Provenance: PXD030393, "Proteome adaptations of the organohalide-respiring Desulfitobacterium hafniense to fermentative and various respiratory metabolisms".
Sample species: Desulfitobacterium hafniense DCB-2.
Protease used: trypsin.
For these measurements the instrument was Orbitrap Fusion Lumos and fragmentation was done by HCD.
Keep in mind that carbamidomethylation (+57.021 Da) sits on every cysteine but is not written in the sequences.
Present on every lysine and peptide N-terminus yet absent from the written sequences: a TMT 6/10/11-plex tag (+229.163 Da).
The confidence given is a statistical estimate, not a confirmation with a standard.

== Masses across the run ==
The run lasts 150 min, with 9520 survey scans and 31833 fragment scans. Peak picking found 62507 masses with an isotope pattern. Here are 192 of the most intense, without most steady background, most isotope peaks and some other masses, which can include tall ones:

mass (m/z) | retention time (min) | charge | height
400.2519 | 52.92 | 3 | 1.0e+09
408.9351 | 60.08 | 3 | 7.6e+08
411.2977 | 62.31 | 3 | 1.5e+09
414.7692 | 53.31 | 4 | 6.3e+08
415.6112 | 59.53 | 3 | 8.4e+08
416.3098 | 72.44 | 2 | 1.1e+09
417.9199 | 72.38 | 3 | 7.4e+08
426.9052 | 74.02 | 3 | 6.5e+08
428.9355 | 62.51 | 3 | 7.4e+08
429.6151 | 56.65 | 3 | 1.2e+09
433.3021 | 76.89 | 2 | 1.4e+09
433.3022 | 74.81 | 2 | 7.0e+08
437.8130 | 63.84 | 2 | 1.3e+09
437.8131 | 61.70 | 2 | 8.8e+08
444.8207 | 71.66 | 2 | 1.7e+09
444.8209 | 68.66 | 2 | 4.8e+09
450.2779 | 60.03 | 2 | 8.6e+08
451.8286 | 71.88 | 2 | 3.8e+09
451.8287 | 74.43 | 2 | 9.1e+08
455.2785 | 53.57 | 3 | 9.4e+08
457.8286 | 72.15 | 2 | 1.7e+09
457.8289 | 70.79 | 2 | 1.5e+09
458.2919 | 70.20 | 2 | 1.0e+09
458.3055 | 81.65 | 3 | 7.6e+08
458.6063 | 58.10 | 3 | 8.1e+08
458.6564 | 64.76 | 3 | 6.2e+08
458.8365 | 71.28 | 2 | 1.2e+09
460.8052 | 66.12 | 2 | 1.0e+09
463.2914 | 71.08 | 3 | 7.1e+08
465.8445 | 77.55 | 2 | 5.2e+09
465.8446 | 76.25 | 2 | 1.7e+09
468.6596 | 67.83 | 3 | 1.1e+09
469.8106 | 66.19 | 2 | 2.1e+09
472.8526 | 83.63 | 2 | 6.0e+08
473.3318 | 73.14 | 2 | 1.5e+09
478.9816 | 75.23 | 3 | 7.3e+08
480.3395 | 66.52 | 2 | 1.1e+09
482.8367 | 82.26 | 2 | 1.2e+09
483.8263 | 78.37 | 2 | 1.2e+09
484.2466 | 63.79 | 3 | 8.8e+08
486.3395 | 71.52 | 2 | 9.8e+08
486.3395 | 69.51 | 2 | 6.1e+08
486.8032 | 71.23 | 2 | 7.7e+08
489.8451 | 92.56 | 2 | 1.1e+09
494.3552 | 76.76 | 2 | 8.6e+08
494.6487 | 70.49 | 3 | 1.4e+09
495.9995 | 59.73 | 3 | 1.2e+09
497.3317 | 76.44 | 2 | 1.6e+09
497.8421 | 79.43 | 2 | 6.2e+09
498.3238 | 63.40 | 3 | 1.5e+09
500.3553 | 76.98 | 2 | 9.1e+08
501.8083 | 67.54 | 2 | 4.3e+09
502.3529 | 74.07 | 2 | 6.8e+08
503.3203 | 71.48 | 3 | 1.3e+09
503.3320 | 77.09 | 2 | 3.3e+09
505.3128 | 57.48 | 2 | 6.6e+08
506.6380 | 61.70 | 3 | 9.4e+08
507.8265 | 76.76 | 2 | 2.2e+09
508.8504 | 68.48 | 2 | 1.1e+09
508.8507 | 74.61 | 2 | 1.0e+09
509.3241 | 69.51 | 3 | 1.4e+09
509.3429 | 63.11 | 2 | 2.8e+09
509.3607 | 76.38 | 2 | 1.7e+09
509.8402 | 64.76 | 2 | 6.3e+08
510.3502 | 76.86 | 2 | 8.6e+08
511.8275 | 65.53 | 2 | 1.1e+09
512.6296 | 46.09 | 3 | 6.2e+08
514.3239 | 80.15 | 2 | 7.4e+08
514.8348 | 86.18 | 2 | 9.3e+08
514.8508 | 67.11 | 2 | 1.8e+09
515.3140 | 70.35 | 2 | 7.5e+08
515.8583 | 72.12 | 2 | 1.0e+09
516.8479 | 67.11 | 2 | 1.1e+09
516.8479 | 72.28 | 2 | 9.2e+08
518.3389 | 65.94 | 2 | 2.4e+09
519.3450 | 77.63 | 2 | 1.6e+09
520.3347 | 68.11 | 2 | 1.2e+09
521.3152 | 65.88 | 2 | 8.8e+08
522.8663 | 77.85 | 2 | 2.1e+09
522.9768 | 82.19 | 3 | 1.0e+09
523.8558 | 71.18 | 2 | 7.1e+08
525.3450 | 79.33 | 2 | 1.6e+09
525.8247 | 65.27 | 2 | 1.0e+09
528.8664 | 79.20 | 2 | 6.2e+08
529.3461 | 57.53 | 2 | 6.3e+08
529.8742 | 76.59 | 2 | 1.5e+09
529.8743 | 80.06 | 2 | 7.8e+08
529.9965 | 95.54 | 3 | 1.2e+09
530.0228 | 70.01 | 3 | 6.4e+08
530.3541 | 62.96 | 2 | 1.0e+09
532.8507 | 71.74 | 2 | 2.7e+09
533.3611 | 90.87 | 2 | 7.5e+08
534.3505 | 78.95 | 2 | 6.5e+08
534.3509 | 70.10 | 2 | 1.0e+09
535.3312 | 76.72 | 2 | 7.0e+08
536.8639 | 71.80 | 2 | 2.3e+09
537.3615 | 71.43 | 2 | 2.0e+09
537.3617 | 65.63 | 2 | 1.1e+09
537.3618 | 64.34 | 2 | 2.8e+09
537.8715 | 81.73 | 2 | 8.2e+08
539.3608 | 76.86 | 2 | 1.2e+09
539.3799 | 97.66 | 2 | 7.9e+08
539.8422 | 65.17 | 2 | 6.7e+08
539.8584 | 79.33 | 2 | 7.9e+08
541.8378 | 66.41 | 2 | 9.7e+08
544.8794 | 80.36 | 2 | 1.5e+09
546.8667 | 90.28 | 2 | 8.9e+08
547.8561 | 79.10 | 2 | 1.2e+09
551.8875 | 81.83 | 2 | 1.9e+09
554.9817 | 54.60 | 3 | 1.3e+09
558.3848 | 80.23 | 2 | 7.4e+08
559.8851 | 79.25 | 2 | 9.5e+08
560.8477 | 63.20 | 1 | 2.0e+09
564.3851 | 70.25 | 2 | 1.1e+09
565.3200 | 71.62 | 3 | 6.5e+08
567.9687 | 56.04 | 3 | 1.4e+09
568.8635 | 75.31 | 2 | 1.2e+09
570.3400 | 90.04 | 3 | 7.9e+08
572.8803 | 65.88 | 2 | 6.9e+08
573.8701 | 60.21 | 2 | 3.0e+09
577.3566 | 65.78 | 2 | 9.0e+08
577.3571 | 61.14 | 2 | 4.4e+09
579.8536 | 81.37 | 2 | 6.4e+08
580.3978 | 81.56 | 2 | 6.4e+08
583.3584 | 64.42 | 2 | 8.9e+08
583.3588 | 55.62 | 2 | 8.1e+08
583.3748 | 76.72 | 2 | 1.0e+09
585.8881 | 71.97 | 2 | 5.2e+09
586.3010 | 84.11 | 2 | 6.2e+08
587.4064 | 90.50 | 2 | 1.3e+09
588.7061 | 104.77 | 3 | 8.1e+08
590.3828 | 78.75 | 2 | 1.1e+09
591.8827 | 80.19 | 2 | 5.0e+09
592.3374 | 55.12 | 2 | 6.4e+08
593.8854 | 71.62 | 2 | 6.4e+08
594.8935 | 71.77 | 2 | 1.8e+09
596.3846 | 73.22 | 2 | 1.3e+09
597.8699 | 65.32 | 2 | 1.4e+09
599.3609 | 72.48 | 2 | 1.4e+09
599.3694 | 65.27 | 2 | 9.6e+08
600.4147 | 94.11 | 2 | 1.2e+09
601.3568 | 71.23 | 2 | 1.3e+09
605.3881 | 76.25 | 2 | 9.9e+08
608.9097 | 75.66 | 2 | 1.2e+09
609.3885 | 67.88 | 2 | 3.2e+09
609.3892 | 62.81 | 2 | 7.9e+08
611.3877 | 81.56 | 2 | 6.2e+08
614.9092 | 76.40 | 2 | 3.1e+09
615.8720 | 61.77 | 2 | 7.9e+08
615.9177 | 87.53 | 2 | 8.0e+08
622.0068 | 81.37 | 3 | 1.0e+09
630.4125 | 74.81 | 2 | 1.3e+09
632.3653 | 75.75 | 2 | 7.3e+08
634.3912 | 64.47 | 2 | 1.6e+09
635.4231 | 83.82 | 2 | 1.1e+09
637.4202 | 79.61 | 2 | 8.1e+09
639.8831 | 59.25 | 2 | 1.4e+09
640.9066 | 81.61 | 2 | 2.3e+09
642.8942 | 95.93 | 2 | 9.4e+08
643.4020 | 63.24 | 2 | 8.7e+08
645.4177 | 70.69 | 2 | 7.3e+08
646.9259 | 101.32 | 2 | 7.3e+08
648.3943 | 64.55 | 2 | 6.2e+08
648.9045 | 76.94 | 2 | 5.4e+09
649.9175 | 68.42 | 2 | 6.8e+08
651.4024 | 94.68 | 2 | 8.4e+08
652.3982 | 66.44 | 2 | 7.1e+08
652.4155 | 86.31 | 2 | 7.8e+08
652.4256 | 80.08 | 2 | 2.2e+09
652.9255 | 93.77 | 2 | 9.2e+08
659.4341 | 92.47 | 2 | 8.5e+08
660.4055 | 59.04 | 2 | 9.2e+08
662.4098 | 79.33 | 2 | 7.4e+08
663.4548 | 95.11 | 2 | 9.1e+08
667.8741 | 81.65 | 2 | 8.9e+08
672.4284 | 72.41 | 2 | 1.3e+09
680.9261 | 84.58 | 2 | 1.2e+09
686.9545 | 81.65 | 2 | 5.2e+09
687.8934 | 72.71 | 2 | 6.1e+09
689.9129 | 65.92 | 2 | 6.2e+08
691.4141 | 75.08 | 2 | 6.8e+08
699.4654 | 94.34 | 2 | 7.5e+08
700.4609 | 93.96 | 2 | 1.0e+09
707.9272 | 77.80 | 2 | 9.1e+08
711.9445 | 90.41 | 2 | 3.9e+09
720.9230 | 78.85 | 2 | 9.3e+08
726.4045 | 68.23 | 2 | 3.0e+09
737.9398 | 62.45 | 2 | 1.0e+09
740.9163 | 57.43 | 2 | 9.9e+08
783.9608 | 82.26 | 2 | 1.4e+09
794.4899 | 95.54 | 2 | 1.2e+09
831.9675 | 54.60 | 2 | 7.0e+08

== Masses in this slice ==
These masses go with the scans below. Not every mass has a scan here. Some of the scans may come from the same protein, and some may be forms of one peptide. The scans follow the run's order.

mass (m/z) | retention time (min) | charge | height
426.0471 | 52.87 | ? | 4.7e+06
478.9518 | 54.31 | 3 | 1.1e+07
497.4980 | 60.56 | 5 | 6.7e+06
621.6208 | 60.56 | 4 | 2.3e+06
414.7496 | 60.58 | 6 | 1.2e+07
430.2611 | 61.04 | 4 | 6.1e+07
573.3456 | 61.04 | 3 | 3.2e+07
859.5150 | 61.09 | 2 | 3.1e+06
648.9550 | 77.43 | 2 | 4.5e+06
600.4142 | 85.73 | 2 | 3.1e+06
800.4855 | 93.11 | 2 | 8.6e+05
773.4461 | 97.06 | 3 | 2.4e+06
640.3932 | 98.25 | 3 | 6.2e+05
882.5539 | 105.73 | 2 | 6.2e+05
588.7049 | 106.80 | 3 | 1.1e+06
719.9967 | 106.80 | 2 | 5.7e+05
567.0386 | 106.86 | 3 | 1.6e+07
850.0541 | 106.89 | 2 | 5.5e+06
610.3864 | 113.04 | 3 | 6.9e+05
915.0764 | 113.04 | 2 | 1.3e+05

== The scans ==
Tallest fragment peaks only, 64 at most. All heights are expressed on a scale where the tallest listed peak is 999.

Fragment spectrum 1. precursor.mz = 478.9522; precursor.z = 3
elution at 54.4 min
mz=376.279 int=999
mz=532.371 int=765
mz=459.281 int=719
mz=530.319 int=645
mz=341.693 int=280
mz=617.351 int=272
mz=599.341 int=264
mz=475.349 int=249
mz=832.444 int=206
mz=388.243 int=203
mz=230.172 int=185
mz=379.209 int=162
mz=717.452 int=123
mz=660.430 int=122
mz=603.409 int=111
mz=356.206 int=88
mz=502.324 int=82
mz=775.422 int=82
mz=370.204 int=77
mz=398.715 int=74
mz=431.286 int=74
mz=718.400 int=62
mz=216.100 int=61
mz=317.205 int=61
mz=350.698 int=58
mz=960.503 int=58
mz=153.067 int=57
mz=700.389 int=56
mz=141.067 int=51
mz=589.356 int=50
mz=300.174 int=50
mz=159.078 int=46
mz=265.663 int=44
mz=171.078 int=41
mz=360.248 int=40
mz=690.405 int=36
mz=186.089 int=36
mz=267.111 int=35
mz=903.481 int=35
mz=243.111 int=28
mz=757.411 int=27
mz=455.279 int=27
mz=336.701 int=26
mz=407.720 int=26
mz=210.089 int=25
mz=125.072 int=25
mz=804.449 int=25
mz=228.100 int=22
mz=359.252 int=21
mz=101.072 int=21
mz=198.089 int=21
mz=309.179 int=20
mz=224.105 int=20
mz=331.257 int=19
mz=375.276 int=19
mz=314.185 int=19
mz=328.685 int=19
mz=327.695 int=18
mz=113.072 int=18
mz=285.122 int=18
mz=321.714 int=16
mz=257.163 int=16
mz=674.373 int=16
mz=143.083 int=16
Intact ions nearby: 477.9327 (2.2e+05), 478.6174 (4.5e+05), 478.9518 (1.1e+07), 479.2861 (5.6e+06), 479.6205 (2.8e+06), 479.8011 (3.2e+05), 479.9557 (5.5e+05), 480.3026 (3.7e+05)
Rank 1: ERSTEAGVK
ID confidence: 55%
Fragment assignments: intact tag = 230.172, y1-NH3 = 359.252, y1 = 376.279, b5-H2O(2+) = 407.720, y2 = 475.349, y3 = 532.371, y4 = 603.409, a5 = 804.449, b5 = 832.444, b6 = 903.481, b7 = 960.503

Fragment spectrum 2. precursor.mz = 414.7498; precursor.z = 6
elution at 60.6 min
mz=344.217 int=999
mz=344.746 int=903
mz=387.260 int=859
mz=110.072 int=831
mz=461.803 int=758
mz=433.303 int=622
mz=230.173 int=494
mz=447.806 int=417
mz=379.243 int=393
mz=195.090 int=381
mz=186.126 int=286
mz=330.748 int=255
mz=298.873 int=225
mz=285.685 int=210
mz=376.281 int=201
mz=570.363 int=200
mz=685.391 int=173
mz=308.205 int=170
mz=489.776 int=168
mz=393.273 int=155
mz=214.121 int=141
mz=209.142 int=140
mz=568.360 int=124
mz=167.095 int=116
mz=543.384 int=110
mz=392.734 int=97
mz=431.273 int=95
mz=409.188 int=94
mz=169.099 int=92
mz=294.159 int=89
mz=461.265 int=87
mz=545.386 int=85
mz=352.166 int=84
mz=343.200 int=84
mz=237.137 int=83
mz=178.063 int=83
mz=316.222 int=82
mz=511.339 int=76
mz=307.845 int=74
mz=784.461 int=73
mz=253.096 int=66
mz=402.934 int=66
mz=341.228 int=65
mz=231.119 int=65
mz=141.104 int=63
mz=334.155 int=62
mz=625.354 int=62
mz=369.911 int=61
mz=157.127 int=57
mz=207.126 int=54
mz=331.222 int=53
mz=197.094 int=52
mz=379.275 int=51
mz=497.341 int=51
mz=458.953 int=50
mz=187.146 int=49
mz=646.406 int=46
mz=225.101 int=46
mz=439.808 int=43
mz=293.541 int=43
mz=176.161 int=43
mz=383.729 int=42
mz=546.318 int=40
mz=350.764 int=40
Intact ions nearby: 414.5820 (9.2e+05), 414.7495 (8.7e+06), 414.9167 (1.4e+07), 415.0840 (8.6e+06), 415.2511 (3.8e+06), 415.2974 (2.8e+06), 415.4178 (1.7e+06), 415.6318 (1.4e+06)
Rank 1: TKPHVNVGTIGHVDHGK
ID confidence: 99%
Fragment assignments: immonium H = 110.072, internal-GH-CO = 167.095, internal-VN-CO = 186.126, internal-GH = 195.090, internal-HV-CO = 209.142, internal-VN = 214.121, internal-DH-CO = 225.101, intact tag = 230.173, internal-HV = 237.137, internal-DH = 253.096, y3(2+) = 285.685, internal-GHV = 294.159, y6(3+) = 307.845, b4(3+) = 308.205, b1 = 331.222, b5(3+) = 341.228, y4(2+) = 343.200, b2(2+) = 344.746, internal-HVD = 352.166, y1 = 376.281, b6(3+) = 379.243, y5-H2O(2+) = 383.729, y5(2+) = 392.734, b3(2+) = 393.273, internal-GHVD = 409.188, b8(3+) = 431.273, y2 = 433.303, y6(2+) = 461.265, b4(2+) = 461.803, y7(2+) = 489.776, b5(2+) = 511.339, y8(2+) = 546.318, b6(2+) = 568.360, y3 = 570.363, y10(2+) = 625.354, b8(2+) = 646.406, y4 = 685.391, y5 = 784.461

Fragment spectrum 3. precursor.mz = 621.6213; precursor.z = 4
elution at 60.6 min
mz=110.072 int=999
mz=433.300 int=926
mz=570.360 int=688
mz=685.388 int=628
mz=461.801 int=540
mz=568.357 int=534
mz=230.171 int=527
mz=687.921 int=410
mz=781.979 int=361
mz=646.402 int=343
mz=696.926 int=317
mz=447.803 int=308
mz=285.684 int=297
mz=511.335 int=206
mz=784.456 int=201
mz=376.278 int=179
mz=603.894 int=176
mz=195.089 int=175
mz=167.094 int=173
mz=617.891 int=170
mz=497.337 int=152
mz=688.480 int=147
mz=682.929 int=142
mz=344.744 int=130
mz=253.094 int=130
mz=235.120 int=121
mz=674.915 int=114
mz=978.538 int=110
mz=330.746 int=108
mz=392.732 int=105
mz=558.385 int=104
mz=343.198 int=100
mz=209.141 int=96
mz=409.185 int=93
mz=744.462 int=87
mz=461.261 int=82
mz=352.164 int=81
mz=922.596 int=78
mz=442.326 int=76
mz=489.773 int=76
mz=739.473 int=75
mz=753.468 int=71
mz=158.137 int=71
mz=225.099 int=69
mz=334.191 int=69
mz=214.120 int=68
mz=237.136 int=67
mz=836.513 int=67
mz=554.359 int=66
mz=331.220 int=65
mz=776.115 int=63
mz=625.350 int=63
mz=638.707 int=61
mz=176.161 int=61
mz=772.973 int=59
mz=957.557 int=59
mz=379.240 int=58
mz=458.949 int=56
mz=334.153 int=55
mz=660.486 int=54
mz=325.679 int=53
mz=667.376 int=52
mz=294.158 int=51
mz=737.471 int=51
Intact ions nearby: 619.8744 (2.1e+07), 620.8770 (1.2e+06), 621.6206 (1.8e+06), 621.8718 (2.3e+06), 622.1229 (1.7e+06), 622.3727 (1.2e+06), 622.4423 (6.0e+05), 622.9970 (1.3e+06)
The same neutral mass as scan 2, in a different charge state and at about the same time. Recurring here: that scan's y3(2+), y4, y4(2+), y5, y5(2+), y6(2+), y7(2+) and y10(2+).
Rank 1: TKPHVNVGTIGHVDHGK
ID confidence: 99%
Fragment assignments: immonium H = 110.072, internal-GH-CO = 167.094, internal-GH = 195.089, internal-HV-CO = 209.141, internal-VN = 214.120, internal-DH-CO = 225.099, intact tag = 230.171, internal-PH = 235.120, internal-HV = 237.136, internal-DH = 253.094, y3(2+) = 285.684, internal-GHV = 294.158, b1 = 331.220, y4-H2O(2+) = 334.191, y4(2+) = 343.198, b2(2+) = 344.744, internal-HVD = 352.164, y1 = 376.278, b6(3+) = 379.240, y5(2+) = 392.732, internal-GHVD = 409.185, y2 = 433.300, y6(2+) = 461.261, b4(2+) = 461.801, y7(2+) = 489.773, b5(2+) = 511.335, b6(2+) = 568.357, y3 = 570.360, b7(2+) = 617.891, y10(2+) = 625.350, b14(3+) = 638.707, b8(2+) = 646.402, a2 = 660.486, y4-H2O = 667.376, y4 = 685.388, b9-H2O(2+) = 687.921, b2 = 688.480, b9(2+) = 696.926, b10-H2O(2+) = 744.462, b10(2+) = 753.468, b11-H2O(2+) = 772.973, b11(2+) = 781.979, y5 = 784.456, b4 = 922.596, b14(2+) = 957.557, y7 = 978.538

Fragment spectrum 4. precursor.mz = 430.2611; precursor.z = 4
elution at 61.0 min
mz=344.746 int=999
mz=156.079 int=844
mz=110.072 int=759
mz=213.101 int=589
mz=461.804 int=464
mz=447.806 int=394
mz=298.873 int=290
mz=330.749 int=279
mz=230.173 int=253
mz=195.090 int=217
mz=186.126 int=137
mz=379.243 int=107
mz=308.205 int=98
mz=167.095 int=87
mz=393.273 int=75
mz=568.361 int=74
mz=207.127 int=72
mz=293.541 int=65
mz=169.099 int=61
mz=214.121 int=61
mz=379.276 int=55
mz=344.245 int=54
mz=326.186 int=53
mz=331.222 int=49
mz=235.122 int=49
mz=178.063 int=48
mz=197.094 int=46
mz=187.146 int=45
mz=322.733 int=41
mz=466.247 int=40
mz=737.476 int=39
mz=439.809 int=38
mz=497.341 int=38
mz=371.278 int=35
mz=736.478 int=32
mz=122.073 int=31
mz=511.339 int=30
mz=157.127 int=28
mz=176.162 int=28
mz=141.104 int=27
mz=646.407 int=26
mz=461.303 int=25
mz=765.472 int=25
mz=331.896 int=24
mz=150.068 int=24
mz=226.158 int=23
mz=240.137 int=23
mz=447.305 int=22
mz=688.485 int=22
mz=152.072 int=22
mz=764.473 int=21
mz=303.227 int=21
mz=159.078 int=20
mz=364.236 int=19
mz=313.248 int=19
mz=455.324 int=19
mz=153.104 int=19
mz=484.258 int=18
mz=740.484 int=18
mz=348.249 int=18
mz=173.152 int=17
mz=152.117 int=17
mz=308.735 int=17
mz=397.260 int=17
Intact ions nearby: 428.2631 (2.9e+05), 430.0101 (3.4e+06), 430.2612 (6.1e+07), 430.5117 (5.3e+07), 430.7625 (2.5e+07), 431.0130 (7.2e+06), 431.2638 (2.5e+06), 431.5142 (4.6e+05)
Compared with scan 2, the neutral mass is about 765.44 Da lighter. Shared peaks include that scan's b2(2+), b3(2+), b4(2+), b4(3+), b5(2+), b6(2+), b6(3+) and b8(2+).
Rank 1: TKPHVNVGTIGH
ID confidence: 99%
Fragment assignments: immonium H = 110.072, y1 = 156.079, internal-GT = 159.078, y2-H2O = 195.090, internal-PH-CO = 207.127, y2 = 213.101, y4(2+) = 214.121, intact tag = 230.173, internal-PH = 235.122, a1 = 303.227, b4(3+) = 308.205, y3 = 326.186, b1 = 331.222, b2(2+) = 344.746, b6(3+) = 379.243, b3(2+) = 393.273, internal-KP = 455.324, b4(2+) = 461.804, y5-H2O = 466.247, y5 = 484.258, b5(2+) = 511.339, b6(2+) = 568.361, b8(2+) = 646.407, b2 = 688.485

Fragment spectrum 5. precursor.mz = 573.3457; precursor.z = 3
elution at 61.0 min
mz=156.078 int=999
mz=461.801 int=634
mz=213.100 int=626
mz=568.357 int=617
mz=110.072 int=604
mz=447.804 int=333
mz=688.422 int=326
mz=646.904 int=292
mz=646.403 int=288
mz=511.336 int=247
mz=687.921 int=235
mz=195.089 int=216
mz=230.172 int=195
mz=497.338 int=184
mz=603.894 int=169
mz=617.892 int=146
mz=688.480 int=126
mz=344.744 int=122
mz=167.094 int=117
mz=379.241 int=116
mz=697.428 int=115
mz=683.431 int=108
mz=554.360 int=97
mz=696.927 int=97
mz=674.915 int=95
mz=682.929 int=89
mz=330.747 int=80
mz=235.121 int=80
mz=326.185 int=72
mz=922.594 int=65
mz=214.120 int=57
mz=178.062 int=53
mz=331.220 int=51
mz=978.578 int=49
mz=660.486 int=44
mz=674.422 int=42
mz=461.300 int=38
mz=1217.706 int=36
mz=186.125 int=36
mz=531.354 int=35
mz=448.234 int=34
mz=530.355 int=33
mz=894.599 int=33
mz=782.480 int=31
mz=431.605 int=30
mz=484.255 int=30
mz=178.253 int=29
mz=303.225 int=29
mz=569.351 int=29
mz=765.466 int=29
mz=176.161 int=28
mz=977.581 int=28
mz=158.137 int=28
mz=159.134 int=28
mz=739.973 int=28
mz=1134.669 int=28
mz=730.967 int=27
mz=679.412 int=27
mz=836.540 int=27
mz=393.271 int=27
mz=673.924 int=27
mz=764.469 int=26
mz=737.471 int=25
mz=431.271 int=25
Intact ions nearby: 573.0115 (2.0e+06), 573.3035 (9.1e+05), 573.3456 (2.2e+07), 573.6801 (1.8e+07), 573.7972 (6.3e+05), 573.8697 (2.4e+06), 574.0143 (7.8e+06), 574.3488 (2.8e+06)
Same neutral mass as scan 4, at another charge and at about the same time. Shared peaks include that scan's b5(2+), b6(2+), b8(2+), y1, y2, y3, y4(2+) and y5.
Rank 1: TKPHVNVGTIGH
ID confidence: 99%
Fragment assignments: immonium H = 110.072, y1 = 156.078, y2-H2O = 195.089, y2 = 213.100, y4(2+) = 214.120, intact tag = 230.172, internal-PH = 235.121, a1 = 303.225, y3 = 326.185, b1 = 331.220, b2(2+) = 344.744, b3(2+) = 393.271, internal-PHVN = 448.234, b4(2+) = 461.801, y5 = 484.255, b5(2+) = 511.336, b6(2+) = 568.357, b7(2+) = 617.892, b8(2+) = 646.403, b8(2+) isotope = 646.904, a2 = 660.486, b9-H2O(2+) = 687.921, b9-H2O(2+) isotope = 688.422, b2 = 688.480, b9(2+) = 696.927, b9(2+) isotope = 697.428, a4 = 894.599, b4 = 922.594

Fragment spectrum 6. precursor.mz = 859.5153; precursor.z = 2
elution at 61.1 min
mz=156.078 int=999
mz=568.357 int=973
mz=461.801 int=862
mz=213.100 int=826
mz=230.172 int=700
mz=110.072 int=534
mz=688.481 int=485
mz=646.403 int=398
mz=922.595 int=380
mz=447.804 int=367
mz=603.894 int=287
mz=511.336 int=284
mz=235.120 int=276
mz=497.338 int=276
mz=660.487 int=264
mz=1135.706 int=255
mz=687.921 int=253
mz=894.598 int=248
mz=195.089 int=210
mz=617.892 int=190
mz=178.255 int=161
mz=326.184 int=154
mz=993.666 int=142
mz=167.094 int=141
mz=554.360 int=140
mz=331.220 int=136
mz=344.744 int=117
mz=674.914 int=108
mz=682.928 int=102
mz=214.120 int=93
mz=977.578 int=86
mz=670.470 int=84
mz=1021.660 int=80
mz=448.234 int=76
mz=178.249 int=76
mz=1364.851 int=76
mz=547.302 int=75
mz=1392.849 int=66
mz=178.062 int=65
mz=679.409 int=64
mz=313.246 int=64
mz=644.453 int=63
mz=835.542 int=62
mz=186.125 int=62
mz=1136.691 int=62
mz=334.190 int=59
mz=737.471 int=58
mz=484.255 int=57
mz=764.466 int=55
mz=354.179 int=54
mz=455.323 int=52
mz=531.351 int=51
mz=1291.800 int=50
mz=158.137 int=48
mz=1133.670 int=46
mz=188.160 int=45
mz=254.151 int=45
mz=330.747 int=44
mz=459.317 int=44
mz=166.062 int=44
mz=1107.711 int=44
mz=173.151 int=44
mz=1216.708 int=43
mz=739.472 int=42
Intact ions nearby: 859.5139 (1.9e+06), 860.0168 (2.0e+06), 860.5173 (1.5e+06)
The same neutral mass as scan 4, at another charge and at about the same time. Recurring here: that scan's b1, b2, b6(2+), b8(2+), y1, y2, y3 and y5.
Rank 1: TKPHVNVGTIGH
ID confidence: 99%
Fragment assignments: immonium H = 110.072, y1 = 156.078, internal-VN-CO = 186.125, y2-H2O = 195.089, y2 = 213.100, internal-VN = 214.120, intact tag = 230.172, internal-PH = 235.120, y3 = 326.184, b1 = 331.220, internal-PHV = 334.190, internal-PHVN = 448.234, internal-KP = 455.323, y5 = 484.255, internal-PHVNV = 547.302, b6(2+) = 568.357, b7(2+) = 617.892, b8(2+) = 646.403, a2 = 660.487, b2-H2O = 670.470, b9-H2O(2+) = 687.921, b2 = 688.481, a4 = 894.598, b4 = 922.595, a5 = 993.666, b5 = 1021.660, a6 = 1107.711, b6 = 1135.706, b8 = 1291.800, a9 = 1364.851, b9 = 1392.849

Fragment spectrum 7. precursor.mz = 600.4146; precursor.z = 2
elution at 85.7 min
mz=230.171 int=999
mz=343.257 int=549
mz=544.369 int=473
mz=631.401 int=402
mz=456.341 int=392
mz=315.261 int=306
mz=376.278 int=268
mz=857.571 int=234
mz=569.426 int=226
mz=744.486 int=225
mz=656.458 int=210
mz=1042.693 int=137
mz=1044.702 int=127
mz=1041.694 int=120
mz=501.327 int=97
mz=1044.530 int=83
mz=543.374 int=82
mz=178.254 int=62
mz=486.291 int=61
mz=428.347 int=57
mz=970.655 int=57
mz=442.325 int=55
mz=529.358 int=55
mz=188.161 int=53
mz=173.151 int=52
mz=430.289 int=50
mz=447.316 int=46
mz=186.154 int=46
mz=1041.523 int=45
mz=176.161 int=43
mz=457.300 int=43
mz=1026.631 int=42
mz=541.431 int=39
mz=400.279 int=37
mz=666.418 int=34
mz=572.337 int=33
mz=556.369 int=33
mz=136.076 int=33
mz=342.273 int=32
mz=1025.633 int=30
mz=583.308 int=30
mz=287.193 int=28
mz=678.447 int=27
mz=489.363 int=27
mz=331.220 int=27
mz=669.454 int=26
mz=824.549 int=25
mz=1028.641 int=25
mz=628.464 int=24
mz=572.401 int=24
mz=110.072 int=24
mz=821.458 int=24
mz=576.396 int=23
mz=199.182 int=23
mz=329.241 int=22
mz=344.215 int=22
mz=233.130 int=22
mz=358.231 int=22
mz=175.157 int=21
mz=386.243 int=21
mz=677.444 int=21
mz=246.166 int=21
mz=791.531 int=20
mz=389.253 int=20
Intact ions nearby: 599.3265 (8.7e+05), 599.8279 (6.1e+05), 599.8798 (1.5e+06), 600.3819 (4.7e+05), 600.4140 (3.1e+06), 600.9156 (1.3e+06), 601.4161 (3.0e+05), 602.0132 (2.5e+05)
Rank 1: IIISPAK
ID confidence: 99%
Fragment assignments: intact tag = 230.171, a1 = 315.261, b1 = 343.257, y1 = 376.278, a2 = 428.347, y2-NH3 = 430.289, y2 = 447.316, b2 = 456.341, a3 = 541.431, y3 = 544.369, b3 = 569.426, a4 = 628.464, y4 = 631.401, b4 = 656.458, y5 = 744.486, b6 = 824.549, y6 = 857.571

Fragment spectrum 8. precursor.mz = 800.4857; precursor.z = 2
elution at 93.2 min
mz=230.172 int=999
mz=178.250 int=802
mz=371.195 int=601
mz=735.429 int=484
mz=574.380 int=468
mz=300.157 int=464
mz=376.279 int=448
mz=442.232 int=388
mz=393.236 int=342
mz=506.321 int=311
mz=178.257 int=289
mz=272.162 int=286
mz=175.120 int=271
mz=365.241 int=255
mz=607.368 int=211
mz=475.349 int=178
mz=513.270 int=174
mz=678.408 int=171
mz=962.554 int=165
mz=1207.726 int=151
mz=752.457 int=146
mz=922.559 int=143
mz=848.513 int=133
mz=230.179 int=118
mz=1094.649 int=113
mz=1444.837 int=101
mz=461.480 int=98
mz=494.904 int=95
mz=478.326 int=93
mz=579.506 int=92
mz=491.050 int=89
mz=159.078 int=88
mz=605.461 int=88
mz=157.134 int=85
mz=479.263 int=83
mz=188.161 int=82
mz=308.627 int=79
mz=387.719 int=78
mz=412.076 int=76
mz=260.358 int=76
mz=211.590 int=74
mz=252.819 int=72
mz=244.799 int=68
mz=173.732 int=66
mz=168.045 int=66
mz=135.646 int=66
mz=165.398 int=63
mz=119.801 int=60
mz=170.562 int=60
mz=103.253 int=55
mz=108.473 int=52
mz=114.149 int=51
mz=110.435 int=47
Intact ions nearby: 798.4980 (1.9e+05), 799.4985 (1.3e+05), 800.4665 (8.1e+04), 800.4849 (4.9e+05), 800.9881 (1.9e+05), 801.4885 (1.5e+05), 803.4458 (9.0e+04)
Rank 1: YLTAGINYVK
ID confidence: 99%
Fragment assignments: intact tag = 230.172, a1 = 365.241, y1 = 376.279, b1 = 393.236, y2 = 475.349, a2 = 478.326, b2 = 506.321, b3 = 607.368, b4 = 678.408, b5 = 735.429, y4 = 752.457, b6 = 848.513, y6 = 922.559, b7 = 962.554, y8 = 1094.649, y9 = 1207.726

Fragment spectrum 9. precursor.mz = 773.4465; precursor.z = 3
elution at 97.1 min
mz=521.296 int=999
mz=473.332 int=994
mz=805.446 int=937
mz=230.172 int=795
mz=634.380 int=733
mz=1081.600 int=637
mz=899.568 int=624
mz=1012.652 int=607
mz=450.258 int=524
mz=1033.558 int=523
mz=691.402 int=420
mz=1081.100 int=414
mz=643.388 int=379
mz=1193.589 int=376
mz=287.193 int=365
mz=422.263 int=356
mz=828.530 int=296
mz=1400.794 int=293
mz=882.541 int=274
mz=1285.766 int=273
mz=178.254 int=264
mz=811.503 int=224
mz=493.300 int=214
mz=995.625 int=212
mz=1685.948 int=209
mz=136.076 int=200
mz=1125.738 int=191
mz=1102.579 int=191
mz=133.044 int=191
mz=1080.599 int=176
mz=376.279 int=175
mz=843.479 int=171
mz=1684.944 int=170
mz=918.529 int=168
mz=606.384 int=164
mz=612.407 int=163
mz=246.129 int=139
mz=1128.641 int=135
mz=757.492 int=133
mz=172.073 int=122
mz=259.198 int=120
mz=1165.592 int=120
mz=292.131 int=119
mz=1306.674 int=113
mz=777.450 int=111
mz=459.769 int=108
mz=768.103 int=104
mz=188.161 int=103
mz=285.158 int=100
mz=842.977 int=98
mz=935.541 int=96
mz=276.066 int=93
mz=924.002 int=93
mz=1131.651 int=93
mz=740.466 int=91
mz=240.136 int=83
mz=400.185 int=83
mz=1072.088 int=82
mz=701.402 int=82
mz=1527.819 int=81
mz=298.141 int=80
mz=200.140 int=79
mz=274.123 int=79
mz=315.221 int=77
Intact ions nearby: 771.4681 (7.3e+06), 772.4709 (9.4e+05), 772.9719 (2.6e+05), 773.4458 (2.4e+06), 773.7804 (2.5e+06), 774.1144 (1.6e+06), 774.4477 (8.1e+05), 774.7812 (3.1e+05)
Rank 1: GYAIGNIDCIIAAQRPK
ID confidence: 99%
Fragment assignments: immonium C(cam) = 133.044, immonium Y = 136.076, internal-GN = 172.073, intact tag = 230.172, internal-CI-CO = 246.129, a1 = 259.198, internal-CI = 274.123, internal-DC = 276.066, internal-IGN = 285.158, b1 = 287.193, y3(2+) = 315.221, y1 = 376.279, internal-GNID = 400.185, a2 = 422.263, b2 = 450.258, y2 = 473.332, a3 = 493.300, b3 = 521.296, a4 = 606.384, y3-NH3 = 612.407, b4 = 634.380, y9(2+) = 643.388, b5 = 691.402, y4-NH3 = 740.466, y4 = 757.492, a6 = 777.450, b6 = 805.446, y5-NH3 = 811.503, y5 = 828.530, y13(2+) = 842.977, y13(2+) isotope = 843.479, y6-NH3 = 882.541, y6 = 899.568, b7 = 918.529, y7-NH3 = 995.625, y7 = 1012.652, b8 = 1033.558, y8 = 1125.738, a9 = 1165.592, b9 = 1193.589, y9 = 1285.766, b10 = 1306.674, y10 = 1400.794, y13 = 1684.944, y13 isotope = 1685.948

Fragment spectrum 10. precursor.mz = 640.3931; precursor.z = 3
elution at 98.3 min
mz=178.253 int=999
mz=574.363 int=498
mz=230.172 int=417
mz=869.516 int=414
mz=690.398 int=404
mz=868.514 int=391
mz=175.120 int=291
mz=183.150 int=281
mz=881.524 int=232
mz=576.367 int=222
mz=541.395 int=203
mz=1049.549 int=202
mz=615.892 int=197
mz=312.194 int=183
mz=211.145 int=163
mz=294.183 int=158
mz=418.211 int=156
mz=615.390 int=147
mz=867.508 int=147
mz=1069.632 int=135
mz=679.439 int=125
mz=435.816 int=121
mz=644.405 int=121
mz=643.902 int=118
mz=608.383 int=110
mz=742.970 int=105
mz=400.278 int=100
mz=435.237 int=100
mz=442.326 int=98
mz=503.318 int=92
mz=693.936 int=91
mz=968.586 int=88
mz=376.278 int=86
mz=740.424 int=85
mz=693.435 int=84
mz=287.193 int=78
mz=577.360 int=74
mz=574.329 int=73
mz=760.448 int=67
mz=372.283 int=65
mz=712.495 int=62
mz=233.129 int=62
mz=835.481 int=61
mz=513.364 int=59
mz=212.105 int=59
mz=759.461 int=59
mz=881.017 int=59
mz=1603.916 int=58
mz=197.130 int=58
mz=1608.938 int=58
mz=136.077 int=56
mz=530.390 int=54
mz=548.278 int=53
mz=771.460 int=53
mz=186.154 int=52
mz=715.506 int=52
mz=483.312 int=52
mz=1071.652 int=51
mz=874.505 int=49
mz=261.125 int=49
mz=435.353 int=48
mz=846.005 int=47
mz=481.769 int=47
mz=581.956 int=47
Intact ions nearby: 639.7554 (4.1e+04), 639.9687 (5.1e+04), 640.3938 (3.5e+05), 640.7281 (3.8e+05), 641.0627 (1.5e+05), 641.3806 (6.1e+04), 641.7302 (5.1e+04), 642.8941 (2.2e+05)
Rank 1: GILKPFDGVVPYR
ID confidence: 99%
Fragment assignments: immonium Y = 136.077, y1 = 175.120, intact tag = 230.172, b1 = 287.193, a2 = 372.283, b2 = 400.278, y3-NH3 = 418.211, y3 = 435.237, b4(2+) = 435.816, b3 = 513.364, b7(2+) = 615.390, b7(2+) isotope = 615.892, b8(2+) = 643.902, b8(2+) isotope = 644.405, y6 = 690.398, b9(2+) = 693.435, b9(2+) isotope = 693.936, b10(2+) = 742.970, y11(2+) = 760.448, y9 = 1049.549

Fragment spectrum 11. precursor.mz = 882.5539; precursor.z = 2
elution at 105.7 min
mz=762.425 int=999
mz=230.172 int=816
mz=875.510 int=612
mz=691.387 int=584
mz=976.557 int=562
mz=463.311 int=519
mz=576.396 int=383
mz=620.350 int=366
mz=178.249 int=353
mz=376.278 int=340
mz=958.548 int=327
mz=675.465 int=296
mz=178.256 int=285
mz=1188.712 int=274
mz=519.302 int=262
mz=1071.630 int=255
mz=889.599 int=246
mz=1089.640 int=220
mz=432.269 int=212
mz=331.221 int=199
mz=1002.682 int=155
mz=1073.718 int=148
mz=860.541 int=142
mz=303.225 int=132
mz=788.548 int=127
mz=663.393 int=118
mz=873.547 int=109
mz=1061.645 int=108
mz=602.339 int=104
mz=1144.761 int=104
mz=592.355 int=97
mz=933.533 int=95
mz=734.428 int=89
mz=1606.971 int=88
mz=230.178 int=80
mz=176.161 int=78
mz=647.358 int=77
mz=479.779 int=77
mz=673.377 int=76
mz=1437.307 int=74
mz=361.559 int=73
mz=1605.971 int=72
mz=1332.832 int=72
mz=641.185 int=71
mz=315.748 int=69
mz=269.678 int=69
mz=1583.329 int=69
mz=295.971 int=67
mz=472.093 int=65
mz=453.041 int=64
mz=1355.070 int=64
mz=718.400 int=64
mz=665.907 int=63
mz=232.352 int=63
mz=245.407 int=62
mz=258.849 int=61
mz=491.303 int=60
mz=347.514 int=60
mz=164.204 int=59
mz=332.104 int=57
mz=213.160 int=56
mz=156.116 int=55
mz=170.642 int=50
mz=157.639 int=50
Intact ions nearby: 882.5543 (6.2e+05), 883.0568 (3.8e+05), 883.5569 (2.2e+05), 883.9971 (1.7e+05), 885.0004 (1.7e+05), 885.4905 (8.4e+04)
Rank 1: TTSTAAITLVLSK
ID confidence: 99%
Fragment assignments: internal-LV = 213.160, intact tag = 230.172, a1 = 303.225, b1 = 331.221, y1 = 376.278, b2 = 432.269, y2 = 463.311, a3 = 491.303, b3 = 519.302, y3 = 576.396, a4 = 592.355, b4-H2O = 602.339, b4 = 620.350, a5 = 663.393, b5-H2O = 673.377, y4 = 675.465, b5 = 691.387, a6 = 734.428, b6 = 762.425, y5 = 788.548, prec-H2O(2+) = 873.547, b7 = 875.510, y6 = 889.599, b8-H2O = 958.548, b8 = 976.557, y7 = 1002.682, a9 = 1061.645, b9-H2O = 1071.630, y8 = 1073.718, b9 = 1089.640, y9 = 1144.761, b10 = 1188.712, y11 = 1332.832

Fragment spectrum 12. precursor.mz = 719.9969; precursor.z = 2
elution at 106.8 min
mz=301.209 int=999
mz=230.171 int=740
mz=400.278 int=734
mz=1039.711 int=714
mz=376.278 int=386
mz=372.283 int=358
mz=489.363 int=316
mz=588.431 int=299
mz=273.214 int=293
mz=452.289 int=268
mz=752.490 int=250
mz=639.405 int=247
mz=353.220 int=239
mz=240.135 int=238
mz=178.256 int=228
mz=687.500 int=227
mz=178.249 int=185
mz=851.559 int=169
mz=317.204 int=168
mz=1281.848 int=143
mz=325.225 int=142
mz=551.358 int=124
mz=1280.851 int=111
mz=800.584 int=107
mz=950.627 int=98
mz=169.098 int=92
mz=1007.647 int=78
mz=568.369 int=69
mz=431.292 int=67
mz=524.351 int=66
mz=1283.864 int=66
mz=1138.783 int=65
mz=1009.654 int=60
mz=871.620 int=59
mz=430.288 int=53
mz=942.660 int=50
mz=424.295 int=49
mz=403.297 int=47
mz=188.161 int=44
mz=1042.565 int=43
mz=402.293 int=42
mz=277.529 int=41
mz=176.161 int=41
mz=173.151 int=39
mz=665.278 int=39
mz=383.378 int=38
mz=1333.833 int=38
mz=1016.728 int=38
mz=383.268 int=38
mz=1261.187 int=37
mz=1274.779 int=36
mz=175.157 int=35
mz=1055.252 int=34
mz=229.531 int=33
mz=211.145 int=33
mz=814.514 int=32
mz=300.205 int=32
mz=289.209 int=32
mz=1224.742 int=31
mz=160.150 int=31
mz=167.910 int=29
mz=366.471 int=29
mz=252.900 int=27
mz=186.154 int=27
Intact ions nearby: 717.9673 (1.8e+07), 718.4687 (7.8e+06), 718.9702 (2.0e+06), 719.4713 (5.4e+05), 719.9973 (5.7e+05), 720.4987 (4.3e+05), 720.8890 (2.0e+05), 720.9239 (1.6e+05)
Rank 1: AVPAALVVLK
ID confidence: 99%
Fragment assignments: internal-PA = 169.098, intact tag = 230.171, internal-PAA = 240.135, a1 = 273.214, b1 = 301.209, internal-PAAL = 353.220, a2 = 372.283, y1 = 376.278, internal-ALVV = 383.268, b2 = 400.278, internal-PAALV = 452.289, y2 = 489.363, internal-PAALVV = 551.358, b4 = 568.369, y3 = 588.431, b5 = 639.405, y4 = 687.500, b6 = 752.490, y5 = 800.584, b7 = 851.559, y6 = 871.620, y7 = 942.660, b8 = 950.627, y8 = 1039.711, y9 = 1138.783

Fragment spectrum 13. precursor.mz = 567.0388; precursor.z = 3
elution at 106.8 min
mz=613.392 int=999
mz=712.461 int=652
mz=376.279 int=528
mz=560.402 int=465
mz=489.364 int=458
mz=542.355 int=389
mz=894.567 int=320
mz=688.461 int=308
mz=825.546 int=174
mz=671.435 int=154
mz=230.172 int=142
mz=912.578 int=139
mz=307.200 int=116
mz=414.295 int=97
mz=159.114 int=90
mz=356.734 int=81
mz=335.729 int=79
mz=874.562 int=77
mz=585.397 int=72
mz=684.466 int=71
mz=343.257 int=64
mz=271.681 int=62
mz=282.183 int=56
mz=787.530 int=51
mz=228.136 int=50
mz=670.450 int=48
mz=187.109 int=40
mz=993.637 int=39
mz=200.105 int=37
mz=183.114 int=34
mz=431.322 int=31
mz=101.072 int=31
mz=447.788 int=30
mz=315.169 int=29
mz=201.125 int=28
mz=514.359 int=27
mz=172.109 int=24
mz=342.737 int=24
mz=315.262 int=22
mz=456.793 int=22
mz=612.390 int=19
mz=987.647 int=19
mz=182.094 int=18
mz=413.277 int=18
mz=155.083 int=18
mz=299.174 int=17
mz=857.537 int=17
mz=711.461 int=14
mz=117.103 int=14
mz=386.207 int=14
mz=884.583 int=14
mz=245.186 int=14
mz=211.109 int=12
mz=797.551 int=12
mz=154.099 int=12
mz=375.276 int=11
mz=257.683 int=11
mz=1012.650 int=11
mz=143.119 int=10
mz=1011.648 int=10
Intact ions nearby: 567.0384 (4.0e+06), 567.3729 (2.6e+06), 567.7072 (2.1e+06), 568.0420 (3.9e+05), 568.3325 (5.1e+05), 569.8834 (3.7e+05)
Rank 1: LAQAVLSVQAIK
ID confidence: 99%
Fragment assignments: immonium Q = 101.072, internal-SV-CO = 159.114, internal-AQ-CO = 172.109, internal-LS-H2O = 183.114, internal-SV = 187.109, internal-AQ = 200.105, internal-LS = 201.125, internal-VQ = 228.136, intact tag = 230.172, y2(2+) = 245.186, internal-QAV = 299.174, internal-SVQ = 315.169, a1 = 315.262, b1 = 343.257, y1 = 376.279, internal-SVQA = 386.207, b2 = 414.295, y2 = 489.364, a3 = 514.359, b3 = 542.355, y3 = 560.402, a4 = 585.397, b4 = 613.392, y4-H2O = 670.450, y4-NH3 = 671.435, a5 = 684.466, y4 = 688.461, b5 = 712.461, y5 = 787.530, a6 = 797.551, b6 = 825.546, y6-NH3 = 857.537, y6 = 874.562, a7 = 884.583, b7-H2O = 894.567, b7 = 912.578, y7 = 987.647, b8-H2O = 993.637, b8 = 1011.648, b8 isotope = 1012.650

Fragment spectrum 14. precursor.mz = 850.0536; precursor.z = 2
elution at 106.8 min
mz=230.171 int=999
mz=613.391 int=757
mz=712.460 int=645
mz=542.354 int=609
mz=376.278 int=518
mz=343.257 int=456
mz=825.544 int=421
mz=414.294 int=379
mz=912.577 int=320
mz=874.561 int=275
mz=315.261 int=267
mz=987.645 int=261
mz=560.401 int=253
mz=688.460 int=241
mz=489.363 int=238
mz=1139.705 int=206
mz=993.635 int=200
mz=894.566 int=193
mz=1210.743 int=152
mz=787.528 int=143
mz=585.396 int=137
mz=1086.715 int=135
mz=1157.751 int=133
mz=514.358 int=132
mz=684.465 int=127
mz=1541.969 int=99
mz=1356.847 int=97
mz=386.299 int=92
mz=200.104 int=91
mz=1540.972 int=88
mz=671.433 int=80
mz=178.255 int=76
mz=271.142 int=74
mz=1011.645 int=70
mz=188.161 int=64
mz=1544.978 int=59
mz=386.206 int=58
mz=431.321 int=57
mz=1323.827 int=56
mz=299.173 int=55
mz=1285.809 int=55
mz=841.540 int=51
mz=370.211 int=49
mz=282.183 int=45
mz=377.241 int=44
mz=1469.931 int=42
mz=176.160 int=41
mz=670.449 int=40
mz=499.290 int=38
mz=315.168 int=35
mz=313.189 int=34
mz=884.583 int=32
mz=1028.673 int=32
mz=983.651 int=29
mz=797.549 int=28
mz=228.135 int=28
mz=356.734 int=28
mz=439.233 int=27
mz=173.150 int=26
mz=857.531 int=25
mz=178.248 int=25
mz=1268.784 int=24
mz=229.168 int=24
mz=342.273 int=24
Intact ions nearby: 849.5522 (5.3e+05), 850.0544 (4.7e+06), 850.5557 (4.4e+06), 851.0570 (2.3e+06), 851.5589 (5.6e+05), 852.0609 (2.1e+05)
The same neutral mass as scan 13, in a different charge state and at about the same time. Shared peaks include that scan's b8, y1, y2, y3, y4, y5, y6 and y7.
Rank 1: LAQAVLSVQAIK
ID confidence: 99%
Fragment assignments: internal-AQ = 200.104, internal-VQ = 228.135, intact tag = 230.171, internal-AQA = 271.142, internal-QAV = 299.173, internal-QAI = 313.189, internal-SVQ = 315.168, a1 = 315.261, b1 = 343.257, internal-AQAV = 370.211, y1 = 376.278, internal-SVQA = 386.206, a2 = 386.299, b2 = 414.294, y2 = 489.363, a3 = 514.358, b3 = 542.354, y3 = 560.401, a4 = 585.396, b4 = 613.391, y4-H2O = 670.449, y4-NH3 = 671.433, a5 = 684.465, y4 = 688.460, b5 = 712.460, y5 = 787.528, a6 = 797.549, b6 = 825.544, prec-NH3(2+) = 841.540, y6-NH3 = 857.531, y6 = 874.561, a7 = 884.583, b7-H2O = 894.566, b7 = 912.577, a8 = 983.651, y7 = 987.645, b8-H2O = 993.635, b8 = 1011.645, y8 = 1086.715, b9 = 1139.705, y9 = 1157.751, b10 = 1210.743, y10-NH3 = 1268.784, y10 = 1285.809, b11 = 1323.827, y11 = 1356.847

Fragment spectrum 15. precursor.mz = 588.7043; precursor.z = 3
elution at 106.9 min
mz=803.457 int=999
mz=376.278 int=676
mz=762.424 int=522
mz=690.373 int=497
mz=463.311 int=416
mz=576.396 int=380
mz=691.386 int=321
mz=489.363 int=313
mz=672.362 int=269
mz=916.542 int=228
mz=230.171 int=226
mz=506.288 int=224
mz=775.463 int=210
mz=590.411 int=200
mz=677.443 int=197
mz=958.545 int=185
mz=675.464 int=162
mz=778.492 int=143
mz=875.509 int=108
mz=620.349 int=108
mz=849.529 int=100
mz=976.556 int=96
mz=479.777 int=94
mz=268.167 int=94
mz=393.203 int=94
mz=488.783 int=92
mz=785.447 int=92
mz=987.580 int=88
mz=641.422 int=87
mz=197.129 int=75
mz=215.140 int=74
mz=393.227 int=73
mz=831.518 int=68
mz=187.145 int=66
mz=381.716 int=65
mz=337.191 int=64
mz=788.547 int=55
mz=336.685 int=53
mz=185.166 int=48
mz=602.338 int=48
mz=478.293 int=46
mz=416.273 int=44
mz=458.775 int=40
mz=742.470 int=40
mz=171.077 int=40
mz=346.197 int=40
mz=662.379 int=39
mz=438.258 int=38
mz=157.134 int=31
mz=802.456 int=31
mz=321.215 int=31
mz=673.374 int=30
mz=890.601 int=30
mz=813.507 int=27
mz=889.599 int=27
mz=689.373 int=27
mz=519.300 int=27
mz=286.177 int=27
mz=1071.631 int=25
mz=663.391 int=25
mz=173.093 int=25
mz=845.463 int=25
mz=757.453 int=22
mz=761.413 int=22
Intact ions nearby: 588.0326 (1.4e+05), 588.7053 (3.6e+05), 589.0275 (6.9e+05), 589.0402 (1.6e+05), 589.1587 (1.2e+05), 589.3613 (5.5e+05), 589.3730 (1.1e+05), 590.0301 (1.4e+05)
The same neutral mass as scan 11, at another charge. The peaks in common include that scan's b7, b8, y1, y2, y3, y4, y5 and y6.
Rank 1: TTSTAAITLVLSK
ID confidence: 99%
Fragment assignments: intact tag = 230.171, internal-AIT-H2O = 268.167, internal-AIT = 286.177, y1 = 376.278, y2 = 463.311, b3 = 519.300, y3 = 576.396, b4-H2O = 602.338, b4 = 620.349, a5 = 663.391, b5-H2O = 673.374, y4 = 675.464, b5 = 691.386, b6 = 762.424, y5 = 788.547, b7 = 875.509, y6 = 889.599, y6 isotope = 890.601, b8-H2O = 958.545, b8 = 976.556, b9-H2O = 1071.631

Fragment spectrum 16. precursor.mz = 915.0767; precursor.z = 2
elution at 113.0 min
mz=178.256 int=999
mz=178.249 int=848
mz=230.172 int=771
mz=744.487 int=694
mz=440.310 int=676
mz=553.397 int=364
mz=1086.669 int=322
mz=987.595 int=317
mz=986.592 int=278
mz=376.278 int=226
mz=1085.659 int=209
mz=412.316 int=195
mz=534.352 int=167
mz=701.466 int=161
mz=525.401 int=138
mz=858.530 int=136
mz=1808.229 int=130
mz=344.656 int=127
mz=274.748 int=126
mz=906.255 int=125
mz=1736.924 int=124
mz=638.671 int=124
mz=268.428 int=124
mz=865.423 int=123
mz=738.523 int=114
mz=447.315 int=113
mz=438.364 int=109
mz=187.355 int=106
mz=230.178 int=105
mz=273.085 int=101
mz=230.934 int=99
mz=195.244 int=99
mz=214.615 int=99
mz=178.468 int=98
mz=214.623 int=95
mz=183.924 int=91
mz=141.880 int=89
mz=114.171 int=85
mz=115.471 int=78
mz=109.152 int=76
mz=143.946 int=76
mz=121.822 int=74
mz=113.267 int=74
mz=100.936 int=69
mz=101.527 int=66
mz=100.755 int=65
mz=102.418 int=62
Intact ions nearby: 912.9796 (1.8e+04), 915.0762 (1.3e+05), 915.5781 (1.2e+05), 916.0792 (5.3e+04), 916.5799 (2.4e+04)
Rank 1: PLLFGTAGVPLSAK
ID confidence: 99%
Fragment assignments: intact tag = 230.172, y1 = 376.278, a2 = 412.316, b2 = 440.310, y2 = 447.315, a3 = 525.401, y3 = 534.352, b3 = 553.397, y5 = 744.487, b6 = 858.530, b8 = 986.592, b8 isotope = 987.595, b9 = 1085.659

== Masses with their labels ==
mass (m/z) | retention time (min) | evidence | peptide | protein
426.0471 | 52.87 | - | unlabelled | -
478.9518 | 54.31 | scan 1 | ERSTEAGVK (uncertain) | Xylose isomerase domain protein TIM barrel (B8FRH9), if the peptide is right
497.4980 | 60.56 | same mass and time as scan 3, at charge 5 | TKPHVNVGTIGHVDHGK | tuf
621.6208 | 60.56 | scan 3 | TKPHVNVGTIGHVDHGK | tuf
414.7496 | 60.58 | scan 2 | TKPHVNVGTIGHVDHGK | tuf
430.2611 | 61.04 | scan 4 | TKPHVNVGTIGH | tuf
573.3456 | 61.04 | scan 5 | TKPHVNVGTIGH | tuf
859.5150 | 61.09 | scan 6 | TKPHVNVGTIGH | tuf
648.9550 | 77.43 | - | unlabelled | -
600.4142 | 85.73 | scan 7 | IIISPAK | DSY0297
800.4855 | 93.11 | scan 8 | YLTAGINYVK | DSY0297
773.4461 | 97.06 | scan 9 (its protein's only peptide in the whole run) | GYAIGNIDCIIAAQRPK | ispF (rests on one peptide)
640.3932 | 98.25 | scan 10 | GILKPFDGVVPYR | DSY0297
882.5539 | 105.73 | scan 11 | TTSTAAITLVLSK | tuf
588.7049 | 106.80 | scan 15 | TTSTAAITLVLSK | tuf
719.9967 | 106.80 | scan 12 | AVPAALVVLK | aroC
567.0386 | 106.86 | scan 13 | LAQAVLSVQAIK | aroC
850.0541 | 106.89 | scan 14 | LAQAVLSVQAIK | aroC
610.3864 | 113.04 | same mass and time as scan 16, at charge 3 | PLLFGTAGVPLSAK | Xylose isomerase domain protein TIM barrel (B8FRH9)
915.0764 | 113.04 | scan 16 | PLLFGTAGVPLSAK | Xylose isomerase domain protein TIM barrel (B8FRH9)

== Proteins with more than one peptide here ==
- Scans 2, 3, 4, 5, 6, 11 and 15: 3 peptides of Elongation factor Tu (tuf, B8G1W4). These scans cover residues 9-38 of its 400 residues.
- Scans 7, 8 and 10: 3 peptides of UPF0246 protein DSY0297 (DSY0297, Q251F6). These scans cover residues 3-9, 112-124 and 173-182 of its 251 residues.
- Scans 12, 13 and 14: 2 peptides of Chorismate synthase (aroC, B8FQ92). These scans cover residues 237-248 and 336-345 of its 382 residues.